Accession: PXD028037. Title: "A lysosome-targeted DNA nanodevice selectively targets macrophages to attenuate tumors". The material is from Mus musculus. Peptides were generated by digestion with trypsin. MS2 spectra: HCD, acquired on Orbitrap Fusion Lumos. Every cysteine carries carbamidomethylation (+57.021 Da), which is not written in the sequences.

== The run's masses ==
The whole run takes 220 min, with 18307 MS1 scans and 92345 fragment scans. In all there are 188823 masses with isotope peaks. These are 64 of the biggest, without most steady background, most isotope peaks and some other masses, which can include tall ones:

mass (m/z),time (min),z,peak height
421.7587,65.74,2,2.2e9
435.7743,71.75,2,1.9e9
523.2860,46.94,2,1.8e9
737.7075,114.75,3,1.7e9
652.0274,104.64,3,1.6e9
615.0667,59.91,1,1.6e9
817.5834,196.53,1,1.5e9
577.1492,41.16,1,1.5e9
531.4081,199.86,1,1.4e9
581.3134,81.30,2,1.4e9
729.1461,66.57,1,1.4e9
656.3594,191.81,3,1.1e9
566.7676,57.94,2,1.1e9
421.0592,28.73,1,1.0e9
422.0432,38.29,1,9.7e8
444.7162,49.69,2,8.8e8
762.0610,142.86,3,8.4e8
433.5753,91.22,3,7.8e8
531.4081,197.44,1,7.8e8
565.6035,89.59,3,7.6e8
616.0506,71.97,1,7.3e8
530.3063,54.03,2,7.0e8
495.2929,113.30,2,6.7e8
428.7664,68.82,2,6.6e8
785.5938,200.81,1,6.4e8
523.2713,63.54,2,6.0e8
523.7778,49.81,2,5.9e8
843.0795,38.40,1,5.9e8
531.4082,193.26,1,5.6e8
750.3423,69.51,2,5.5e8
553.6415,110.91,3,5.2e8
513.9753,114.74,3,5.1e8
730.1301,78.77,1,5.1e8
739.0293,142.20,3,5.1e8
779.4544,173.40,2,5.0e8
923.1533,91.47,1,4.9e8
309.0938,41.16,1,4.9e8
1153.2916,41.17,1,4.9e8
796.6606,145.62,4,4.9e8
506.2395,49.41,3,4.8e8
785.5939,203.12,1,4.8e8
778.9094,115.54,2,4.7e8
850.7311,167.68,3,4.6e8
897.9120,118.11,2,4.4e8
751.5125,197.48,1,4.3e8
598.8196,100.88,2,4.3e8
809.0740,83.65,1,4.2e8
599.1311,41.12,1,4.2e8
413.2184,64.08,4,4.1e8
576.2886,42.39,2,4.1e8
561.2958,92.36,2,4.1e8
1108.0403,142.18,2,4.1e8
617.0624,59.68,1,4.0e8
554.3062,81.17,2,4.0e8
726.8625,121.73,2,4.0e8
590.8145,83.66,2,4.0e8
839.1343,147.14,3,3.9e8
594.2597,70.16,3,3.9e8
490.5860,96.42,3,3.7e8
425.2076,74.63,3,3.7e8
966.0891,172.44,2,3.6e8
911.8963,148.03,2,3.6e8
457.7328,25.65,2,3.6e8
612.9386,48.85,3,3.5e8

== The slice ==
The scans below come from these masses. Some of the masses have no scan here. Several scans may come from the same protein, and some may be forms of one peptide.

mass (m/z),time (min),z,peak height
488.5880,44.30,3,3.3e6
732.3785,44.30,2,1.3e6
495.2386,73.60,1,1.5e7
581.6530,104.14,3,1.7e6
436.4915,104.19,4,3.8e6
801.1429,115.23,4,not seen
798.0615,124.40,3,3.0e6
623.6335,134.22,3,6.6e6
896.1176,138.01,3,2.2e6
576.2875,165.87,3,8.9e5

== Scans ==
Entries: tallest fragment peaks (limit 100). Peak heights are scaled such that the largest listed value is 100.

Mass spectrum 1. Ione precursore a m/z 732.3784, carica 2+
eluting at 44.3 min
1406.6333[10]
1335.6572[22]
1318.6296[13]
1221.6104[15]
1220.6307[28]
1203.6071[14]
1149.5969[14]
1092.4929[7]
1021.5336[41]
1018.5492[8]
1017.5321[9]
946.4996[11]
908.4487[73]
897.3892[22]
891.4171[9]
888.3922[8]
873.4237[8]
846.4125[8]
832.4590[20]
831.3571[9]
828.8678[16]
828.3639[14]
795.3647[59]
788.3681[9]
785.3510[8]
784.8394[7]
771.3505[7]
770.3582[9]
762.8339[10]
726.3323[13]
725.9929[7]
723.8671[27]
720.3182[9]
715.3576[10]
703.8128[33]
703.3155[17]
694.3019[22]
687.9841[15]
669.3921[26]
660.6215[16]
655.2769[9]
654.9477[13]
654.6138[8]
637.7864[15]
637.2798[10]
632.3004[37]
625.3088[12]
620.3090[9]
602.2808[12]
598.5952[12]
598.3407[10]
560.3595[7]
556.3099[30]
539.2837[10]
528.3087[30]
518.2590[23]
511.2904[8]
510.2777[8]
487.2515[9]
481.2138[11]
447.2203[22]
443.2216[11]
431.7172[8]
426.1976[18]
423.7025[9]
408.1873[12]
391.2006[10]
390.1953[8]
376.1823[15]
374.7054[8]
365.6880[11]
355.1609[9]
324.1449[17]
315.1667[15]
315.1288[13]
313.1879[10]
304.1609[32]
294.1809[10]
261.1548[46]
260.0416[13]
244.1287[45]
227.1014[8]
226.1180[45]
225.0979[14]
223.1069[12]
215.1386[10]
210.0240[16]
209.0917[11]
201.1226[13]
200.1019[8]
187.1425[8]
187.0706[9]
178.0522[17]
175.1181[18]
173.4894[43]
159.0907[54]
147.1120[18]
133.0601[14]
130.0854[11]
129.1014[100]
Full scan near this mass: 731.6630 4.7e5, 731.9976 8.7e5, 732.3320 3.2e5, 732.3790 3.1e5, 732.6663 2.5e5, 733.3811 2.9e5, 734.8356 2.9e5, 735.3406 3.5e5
Annotated peaks: 129.1014 y1-H2O, 130.0854 y1-NH3, 147.1120 y1, 187.0706 internal-DA, 200.1019 internal-AQ, 226.1180 b2-H2O, 227.1014 b2-NH3, 244.1287 b2, 261.1548 y2, 313.1879 internal-AQI, 315.1288 internal-DAQ, 315.1667 b3, 390.1953 y3, 391.2006 internal-LYN, 426.1976 b4-NH3, 443.2216 b4, 447.2203 y4, 518.2590 y5, 539.2837 b5-NH3, 556.3099 b5, 632.3004 y6, 669.3921 b6, 723.8671 precursor-NH3++, 795.3647 y7, 832.4590 b7, 891.4171 y8-NH3, 908.4487 y8, 946.4996 b8, 1017.5321 b9, 1021.5336 y9, 1149.5969 y10, 1203.6071 b11, 1220.6307 y11, 1318.6296 y12-NH3, 1335.6572 y12
ID: KDAQILYNAGENK (secure)

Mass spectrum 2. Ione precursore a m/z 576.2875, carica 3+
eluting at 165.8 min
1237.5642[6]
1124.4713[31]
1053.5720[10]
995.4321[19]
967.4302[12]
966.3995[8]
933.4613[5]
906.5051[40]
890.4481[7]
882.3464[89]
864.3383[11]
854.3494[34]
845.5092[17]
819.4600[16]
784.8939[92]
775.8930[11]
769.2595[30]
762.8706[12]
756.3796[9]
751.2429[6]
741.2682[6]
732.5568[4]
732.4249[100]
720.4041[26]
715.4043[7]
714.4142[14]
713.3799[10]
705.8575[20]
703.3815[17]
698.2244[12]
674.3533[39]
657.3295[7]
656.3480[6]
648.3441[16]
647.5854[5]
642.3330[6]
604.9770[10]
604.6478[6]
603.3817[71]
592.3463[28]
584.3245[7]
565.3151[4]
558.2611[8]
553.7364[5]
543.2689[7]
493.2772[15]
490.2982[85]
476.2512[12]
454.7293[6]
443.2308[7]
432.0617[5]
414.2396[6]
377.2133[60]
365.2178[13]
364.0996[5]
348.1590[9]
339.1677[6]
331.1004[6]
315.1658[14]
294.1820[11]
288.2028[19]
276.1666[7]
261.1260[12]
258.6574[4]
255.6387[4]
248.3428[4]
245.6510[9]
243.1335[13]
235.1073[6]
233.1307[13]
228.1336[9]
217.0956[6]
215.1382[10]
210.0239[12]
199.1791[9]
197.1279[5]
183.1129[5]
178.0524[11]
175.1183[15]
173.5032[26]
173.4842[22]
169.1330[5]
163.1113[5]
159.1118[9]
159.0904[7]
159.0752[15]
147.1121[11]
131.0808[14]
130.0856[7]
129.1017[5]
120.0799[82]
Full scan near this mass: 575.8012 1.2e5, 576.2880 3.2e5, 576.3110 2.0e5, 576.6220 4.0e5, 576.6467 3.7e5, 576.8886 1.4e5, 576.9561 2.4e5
Annotated peaks: 131.0808 a2, 159.0752 b2, 175.1183 y1, 197.1279 internal-LT-H2O, 215.1382 internal-LT, 243.1335 internal-IE, 245.6510 y4++, 276.1666 y2, 377.2133 y3, 490.2982 y4, 603.3817 y5, 648.3441 y11++, 698.2244 b7, 705.8575 y12++, 714.4142 y6-H2O, 715.4043 y6-NH3, 732.4249 y6, 741.2682 a8, 751.2429 b8-H2O, 756.3796 y13++, 769.2595 b8, 775.8930 y14-H2O++, 784.8939 y14++, 845.5092 y7, 854.3494 a9, 864.3383 b9-H2O, 882.3464 b9, 967.4302 a10, 995.4321 b10, 1124.4713 b11, 1237.5642 b12
ID: GTGTDEDALIEILTTR with a sodium ion in place of a proton (+21.982 Da) (unlocalised) (probable)

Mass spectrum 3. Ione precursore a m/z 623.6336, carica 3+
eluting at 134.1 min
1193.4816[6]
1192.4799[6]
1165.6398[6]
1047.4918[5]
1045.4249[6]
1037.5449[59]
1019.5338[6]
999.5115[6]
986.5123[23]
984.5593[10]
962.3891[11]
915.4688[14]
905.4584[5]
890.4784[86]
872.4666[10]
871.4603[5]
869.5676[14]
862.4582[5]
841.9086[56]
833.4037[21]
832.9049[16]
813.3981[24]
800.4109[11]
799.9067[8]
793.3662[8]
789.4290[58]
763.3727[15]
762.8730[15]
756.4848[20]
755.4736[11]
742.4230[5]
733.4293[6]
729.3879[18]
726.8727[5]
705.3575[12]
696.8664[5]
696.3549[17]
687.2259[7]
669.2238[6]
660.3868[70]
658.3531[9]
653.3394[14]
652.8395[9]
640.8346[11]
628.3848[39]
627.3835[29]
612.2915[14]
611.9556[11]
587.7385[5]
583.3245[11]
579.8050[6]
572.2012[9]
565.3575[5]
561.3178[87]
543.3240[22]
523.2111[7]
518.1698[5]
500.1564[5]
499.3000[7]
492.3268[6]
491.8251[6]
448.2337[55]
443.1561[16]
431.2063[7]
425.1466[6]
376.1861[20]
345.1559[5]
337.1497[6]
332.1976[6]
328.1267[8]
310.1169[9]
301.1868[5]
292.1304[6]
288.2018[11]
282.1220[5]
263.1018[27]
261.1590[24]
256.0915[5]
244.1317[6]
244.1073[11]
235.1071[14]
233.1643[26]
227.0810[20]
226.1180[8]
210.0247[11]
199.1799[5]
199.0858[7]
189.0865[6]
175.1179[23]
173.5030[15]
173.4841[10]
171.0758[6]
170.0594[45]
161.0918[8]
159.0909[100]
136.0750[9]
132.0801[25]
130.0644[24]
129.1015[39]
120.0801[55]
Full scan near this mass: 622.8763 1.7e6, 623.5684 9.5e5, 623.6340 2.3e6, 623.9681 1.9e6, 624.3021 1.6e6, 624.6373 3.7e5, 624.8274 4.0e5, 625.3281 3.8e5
Annotated peaks: 120.0801 imm(F), 159.0909 imm(W), 175.1179 y1, 244.1073 b2, 288.2018 y2, 345.1559 b3, 431.2063 y3-NH3, 448.2337 y3, 561.3178 y4, 583.3245 y9++, 640.8346 y10++, 660.3868 y5, 696.3549 y11-H2O++, 705.3575 y11++, 762.8730 y12++, 763.3727 y12++ isotope, 789.4290 y6, 813.3981 y13++, 832.9049 y14-H2O++, 833.4037 y14-H2O++ isotope, 841.9086 y14++, 872.4666 y7-H2O, 890.4784 y7, 962.3891 b8-NH3, 1019.5338 y8-H2O, 1037.5449 y8, 1165.6398 y9, 1192.4799 b10-NH3, 1193.4816 b10-NH3 isotope
ID: WGTDEDKFTEVLCLR (secure)

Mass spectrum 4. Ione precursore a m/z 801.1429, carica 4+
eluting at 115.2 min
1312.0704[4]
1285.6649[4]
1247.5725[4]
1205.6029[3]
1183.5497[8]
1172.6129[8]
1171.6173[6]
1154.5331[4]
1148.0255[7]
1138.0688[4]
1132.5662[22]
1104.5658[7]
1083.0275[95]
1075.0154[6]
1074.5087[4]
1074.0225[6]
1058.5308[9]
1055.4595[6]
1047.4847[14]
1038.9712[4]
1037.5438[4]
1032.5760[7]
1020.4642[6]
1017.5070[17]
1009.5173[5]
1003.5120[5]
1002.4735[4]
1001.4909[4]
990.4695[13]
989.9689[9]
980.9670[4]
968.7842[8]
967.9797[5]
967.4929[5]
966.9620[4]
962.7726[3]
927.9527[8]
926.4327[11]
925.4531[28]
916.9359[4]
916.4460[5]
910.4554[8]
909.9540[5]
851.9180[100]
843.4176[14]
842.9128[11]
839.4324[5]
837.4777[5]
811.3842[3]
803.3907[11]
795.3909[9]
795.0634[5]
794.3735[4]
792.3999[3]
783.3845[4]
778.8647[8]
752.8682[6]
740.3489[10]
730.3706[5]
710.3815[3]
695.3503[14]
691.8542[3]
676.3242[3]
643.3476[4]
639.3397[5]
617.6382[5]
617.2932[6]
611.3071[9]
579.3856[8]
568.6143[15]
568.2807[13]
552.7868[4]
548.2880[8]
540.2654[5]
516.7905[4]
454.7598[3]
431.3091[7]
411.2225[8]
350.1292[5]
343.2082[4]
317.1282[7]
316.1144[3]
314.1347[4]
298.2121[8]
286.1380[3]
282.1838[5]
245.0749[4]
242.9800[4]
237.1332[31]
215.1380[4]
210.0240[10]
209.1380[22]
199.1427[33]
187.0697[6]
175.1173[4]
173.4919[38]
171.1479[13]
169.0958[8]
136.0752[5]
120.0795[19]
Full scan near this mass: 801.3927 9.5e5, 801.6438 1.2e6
Annotated peaks: 120.0795 imm(F), 171.1479 a2, 199.1427 b2, 282.1838 internal-PAI, 286.1380 internal-GEV, 298.2121 b3, 314.1347 internal-PTD, 316.1144 internal-EAD, 411.2225 internal-PAIE, 431.3091 y3, 540.2654 internal-PAIEE, 552.7868 y9++, 568.2807 y15+++, 568.6143 y15+++ isotope, 579.3856 b6, 611.3071 internal-PAIEEA, 617.2932 y16+++, 695.3503 y12++, 752.8682 y13++, 794.3735 y14-H2O++, 803.3907 y14++, 837.4777 b8, 842.9128 y15-H2O++, 843.4176 y15-H2O++ isotope, 851.9180 y15++, 916.4460 y16-H2O++, 916.9359 y16-NH3++, 925.4531 y16++, 968.7842 y26+++, 980.9670 y17-H2O++, 989.9689 y17++, 990.4695 y17++ isotope, 1003.5120 y8, 1037.5438 b10, 1038.9712 y18-NH3++, 1047.4847 y18++, 1104.5658 y9, 1205.6029 b12-H2O, 1247.5725 y22++, 1312.0704 y23++
ID: VVVPAIEEAEADEFPTDGEVTAQEEDRKK (secure)

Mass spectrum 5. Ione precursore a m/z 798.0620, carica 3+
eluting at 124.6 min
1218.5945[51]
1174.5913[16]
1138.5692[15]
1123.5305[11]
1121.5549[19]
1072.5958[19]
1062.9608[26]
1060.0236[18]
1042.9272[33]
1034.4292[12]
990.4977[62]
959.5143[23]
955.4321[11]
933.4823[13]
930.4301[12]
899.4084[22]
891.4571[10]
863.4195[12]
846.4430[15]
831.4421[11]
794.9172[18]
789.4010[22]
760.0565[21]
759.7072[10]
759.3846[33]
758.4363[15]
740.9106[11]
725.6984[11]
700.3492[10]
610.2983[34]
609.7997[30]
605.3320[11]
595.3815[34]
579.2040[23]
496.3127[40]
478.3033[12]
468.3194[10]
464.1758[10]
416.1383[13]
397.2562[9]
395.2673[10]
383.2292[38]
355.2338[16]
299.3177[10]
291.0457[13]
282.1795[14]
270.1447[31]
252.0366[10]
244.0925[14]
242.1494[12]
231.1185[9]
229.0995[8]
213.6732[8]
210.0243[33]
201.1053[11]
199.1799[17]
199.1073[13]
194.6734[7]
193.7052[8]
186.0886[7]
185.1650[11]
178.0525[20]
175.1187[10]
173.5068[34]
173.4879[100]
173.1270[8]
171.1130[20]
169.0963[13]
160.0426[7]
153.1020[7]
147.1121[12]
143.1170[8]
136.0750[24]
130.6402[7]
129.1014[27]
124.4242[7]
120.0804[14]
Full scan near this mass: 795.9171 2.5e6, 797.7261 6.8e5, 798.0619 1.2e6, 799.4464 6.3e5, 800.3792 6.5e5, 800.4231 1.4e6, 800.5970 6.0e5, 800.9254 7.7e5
Annotated peaks: nothing assigned
ID: unassigned
Several fragments fit a peptide of similar m/z: TPALIVYGDQDPMGSSSFQHLK, charge 3, m/z 797.73; its peaks: 147.1121 y1, 199.1073 b2, 270.1447 b3, 383.2292 b4, 397.2562 y3, 496.3127 b5, 595.3815 b6, 846.4430 y7, 933.4823 y8, 990.4977 y9, 1218.5945 y11

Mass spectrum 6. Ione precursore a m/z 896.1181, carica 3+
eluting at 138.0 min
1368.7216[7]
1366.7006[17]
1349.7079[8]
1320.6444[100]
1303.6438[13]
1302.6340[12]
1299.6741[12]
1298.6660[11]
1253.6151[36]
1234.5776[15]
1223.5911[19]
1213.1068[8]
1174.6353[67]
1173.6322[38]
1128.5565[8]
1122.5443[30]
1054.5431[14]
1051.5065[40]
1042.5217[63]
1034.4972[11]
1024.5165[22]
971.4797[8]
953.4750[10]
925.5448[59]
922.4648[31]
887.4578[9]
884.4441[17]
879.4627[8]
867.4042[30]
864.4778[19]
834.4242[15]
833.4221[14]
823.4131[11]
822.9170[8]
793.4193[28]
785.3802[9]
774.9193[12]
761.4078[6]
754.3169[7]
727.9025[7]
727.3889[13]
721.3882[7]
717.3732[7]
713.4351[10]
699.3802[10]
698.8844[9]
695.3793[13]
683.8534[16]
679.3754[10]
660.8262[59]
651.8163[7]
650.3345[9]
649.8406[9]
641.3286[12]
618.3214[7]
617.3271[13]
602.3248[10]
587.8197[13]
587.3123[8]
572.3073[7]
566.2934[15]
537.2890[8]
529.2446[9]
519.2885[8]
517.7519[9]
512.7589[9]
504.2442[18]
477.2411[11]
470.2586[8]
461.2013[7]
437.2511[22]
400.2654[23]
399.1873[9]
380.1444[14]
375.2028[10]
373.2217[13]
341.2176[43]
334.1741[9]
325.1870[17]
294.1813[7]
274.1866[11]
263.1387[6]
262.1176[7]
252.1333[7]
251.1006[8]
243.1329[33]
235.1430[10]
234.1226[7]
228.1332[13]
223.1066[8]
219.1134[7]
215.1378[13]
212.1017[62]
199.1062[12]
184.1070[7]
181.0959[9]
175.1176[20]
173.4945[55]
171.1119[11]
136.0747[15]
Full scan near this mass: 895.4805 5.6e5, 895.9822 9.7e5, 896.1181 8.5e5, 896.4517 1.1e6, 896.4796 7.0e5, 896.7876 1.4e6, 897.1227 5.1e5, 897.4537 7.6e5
Annotated peaks: 136.0747 imm(Y), 175.1176 y1, 274.1866 y2, 294.1813 internal-PPV, 325.1870 internal-PNL, 399.1873 internal-PTAE, 437.2511 y3, 566.2934 y4, 641.3286 b6, 651.8163 y11-H2O++, 660.8262 y11++, 679.3754 y5, 717.3732 y12++, 785.3802 b8, 793.4193 y6, 822.9170 y14++, 823.4131 y14++ isotope, 884.4441 b9, 922.4648 y7, 953.4750 b10-H2O, 971.4797 b10, 1024.5165 b11-H2O, 1042.5217 b11, 1051.5065 y8, 1122.5443 y9, 1223.5911 y10, 1253.6151 b13, 1302.6340 y11-H2O, 1303.6438 y11-H2O isotope, 1320.6444 y11, 1366.7006 b14
ID: YPSPPVGSVSAPNLPTAEENLEYVR (secure)
Probable co-eluting peptide: IEINFPAEYPFKPPK, charge 2, m/z 895.48; its peaks: 243.1329 b2, 341.2176 y3, 470.2586 b4, 617.3271 b5, 713.4351 y6, 1173.6322 y10

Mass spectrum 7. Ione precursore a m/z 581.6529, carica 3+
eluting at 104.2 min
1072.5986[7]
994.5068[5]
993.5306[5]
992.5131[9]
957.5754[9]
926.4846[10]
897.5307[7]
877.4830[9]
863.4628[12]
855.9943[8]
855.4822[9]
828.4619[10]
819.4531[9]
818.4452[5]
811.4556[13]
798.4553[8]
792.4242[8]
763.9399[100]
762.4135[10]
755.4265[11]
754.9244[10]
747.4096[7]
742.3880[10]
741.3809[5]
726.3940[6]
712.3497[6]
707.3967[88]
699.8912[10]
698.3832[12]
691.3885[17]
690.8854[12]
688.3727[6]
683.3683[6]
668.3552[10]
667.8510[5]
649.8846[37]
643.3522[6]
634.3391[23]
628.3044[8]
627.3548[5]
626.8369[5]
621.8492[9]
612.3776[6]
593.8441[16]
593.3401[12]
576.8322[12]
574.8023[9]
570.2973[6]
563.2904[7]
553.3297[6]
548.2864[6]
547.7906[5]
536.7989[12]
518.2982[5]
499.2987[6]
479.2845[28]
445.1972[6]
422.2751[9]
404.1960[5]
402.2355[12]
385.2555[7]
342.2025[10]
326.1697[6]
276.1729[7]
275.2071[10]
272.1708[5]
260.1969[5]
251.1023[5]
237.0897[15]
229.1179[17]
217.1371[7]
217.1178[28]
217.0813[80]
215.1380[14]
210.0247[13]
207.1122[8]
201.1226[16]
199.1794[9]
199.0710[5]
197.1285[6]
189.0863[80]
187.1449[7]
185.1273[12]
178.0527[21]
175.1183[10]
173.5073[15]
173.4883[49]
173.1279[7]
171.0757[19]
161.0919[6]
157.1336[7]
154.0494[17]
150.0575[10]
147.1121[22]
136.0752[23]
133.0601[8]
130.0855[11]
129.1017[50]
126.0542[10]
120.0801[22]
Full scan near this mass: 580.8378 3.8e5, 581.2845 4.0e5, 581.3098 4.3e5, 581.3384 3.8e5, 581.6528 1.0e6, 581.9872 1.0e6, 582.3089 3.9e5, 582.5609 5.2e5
Annotated peaks: 120.0801 imm(F), 129.1017 y1-H2O, 130.0855 y1-NH3, 147.1121 y1, 189.0863 a2, 199.0710 b2-H2O, 201.1226 internal-ID-CO, 217.0813 b2, 229.1179 internal-ID, 275.2071 y2, 276.1729 internal-FK, 342.2025 internal-IDL, 422.2751 y3, 445.1972 b4, 479.2845 y7++, 536.7989 y8++, 593.3401 y9++, 593.8441 y9++ isotope, 649.8846 y10++, 688.3727 y5, 698.3832 y11-H2O++, 707.3967 y11++, 754.9244 y12-H2O++, 755.4265 y12-NH3++, 763.9399 y12++, 819.4531 y13-H2O++, 828.4619 y13++, 957.5754 y7, 1072.5986 y8
ID: SEIDLLDIRHEFKK (secure)

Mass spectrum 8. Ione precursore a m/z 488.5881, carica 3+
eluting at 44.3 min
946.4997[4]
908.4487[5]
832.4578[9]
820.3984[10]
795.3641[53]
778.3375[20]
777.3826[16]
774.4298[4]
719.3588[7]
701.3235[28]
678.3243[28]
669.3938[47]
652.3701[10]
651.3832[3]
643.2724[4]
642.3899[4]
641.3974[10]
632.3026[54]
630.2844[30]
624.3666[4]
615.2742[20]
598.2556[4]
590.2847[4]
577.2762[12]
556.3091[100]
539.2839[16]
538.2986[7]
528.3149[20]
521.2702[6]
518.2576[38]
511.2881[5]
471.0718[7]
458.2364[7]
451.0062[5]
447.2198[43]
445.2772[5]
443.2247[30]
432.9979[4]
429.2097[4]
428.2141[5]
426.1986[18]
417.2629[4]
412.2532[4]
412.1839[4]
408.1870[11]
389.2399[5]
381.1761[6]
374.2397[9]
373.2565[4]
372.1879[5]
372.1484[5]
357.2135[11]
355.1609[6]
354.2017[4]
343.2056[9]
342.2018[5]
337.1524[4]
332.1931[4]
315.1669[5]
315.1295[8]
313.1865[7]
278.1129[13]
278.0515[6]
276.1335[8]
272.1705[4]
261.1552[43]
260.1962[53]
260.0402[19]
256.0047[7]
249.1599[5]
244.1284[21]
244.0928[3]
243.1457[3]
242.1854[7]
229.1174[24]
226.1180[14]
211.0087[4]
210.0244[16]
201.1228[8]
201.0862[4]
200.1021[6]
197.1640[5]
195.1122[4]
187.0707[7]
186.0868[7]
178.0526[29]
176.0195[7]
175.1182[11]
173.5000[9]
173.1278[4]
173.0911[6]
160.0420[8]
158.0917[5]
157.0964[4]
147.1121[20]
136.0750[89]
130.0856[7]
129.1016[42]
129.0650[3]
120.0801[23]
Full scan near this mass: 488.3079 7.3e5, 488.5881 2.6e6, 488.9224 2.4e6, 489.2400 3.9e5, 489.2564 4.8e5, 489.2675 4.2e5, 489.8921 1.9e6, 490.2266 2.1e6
Same neutral mass as scan 1, in a different charge state and at about the same time. Shared peaks include that scan's b8, y1, y2, y4, y5, y6, y7 and y8.
Annotated peaks: 129.0650 internal-AG, 129.1016 y1-H2O, 130.0856 y1-NH3, 136.0750 imm(Y), 147.1121 y1, 158.0917 internal-NA-CO, 186.0868 internal-NA, 187.0707 internal-DA, 200.1021 internal-AQ, 226.1180 b2-H2O, 243.1457 y2-H2O, 244.0928 internal-EN, 244.1284 b2, 261.1552 y2, 278.1129 internal-YN, 313.1865 internal-AQI, 315.1295 internal-DAQ, 315.1669 b3, 372.1879 y3-H2O, 426.1986 b4-NH3, 428.2141 internal-DAQI, 429.2097 y4-H2O, 443.2247 b4, 447.2198 y4, 518.2576 y5, 528.3149 a5, 538.2986 b5-H2O, 539.2839 b5-NH3, 556.3091 b5, 615.2742 y6-NH3, 632.3026 y6, 641.3974 a6, 651.3832 b6-H2O, 652.3701 b6-NH3, 669.3938 b6, 778.3375 y7-NH3, 795.3641 y7, 832.4578 b7, 908.4487 y8, 946.4997 b8
ID: KDAQILYNAGENK (secure)

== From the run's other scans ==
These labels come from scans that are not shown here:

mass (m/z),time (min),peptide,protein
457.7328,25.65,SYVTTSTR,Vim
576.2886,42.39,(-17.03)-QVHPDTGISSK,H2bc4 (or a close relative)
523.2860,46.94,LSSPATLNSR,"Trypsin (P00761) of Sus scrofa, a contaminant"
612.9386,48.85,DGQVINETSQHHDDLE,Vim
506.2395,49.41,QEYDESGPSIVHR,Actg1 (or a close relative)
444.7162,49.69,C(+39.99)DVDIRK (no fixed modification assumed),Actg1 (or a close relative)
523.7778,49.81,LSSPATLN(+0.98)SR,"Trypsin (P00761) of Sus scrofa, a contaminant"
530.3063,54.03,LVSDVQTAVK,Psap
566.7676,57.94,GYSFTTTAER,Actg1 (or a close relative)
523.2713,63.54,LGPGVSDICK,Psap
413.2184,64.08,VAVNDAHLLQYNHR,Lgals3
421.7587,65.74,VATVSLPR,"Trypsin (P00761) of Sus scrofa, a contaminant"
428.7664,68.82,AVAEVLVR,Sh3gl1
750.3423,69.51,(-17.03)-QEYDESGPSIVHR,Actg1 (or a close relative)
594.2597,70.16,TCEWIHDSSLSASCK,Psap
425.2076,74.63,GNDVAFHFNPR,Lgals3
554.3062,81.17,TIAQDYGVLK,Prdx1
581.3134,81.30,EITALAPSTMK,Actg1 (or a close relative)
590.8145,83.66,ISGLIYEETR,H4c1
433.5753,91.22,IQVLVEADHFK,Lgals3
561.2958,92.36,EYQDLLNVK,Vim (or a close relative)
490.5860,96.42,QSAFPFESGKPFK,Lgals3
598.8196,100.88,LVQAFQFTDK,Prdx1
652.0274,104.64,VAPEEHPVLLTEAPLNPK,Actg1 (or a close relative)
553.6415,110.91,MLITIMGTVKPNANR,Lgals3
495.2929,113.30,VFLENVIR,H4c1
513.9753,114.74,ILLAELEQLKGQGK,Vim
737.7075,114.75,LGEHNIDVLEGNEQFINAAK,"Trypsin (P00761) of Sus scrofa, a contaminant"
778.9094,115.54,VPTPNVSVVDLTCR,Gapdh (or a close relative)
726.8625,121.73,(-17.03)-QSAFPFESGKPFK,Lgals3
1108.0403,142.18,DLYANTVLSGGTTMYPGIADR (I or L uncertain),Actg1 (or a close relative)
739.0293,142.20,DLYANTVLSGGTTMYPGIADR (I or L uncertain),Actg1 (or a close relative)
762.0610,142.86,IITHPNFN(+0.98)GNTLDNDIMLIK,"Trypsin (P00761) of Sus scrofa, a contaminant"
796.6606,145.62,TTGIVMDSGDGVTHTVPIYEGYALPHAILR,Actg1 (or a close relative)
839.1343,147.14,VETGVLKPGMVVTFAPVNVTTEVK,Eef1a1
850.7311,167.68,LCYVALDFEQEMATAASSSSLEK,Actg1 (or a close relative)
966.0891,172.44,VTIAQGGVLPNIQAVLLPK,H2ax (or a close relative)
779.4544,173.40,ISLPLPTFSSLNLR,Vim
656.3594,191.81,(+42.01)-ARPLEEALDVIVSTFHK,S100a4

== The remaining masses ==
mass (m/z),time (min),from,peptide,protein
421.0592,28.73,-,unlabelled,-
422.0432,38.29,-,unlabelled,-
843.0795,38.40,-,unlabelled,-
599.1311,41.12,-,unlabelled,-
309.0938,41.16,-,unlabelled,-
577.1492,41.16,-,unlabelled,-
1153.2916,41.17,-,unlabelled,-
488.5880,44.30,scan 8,KDAQILYNAGENK,Anxa3
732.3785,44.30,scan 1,KDAQILYNAGENK,Anxa3
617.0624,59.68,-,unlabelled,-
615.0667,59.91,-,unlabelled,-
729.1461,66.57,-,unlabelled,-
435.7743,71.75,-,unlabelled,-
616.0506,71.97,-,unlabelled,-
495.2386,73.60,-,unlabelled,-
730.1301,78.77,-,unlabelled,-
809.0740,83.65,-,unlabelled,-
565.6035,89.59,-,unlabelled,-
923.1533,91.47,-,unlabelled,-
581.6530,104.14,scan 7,SEIDLLDIRHEFKK,Anxa3
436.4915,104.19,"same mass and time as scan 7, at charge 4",SEIDLLDIRHEFKK,Anxa3
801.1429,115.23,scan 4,VVVPAIEEAEADEFPTDGEVTAQEEDRKK,Pes1
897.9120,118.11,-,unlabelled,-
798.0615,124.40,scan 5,unlabelled,-
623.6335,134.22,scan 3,WGTDEDKFTEVLCLR,Anxa3
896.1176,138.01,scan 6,YPSPPVGSVSAPNLPTAEENLEYVR,Crkl
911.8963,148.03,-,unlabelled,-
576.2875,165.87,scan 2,GTGTDEDALIEILTTR with a sodium ion in place of a proton (+21.982 Da) (unlocalised),Anxa3
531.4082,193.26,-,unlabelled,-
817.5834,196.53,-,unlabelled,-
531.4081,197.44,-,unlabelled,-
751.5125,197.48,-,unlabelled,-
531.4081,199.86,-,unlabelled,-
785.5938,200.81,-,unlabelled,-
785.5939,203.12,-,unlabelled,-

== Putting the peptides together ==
- Scans 1, 2, 3, 7 and 8: 4 peptides of Annexin A3 (Anxa3, O35639). These scans cover residues 105-120, 177-204 and 280-293 of its 323 residues.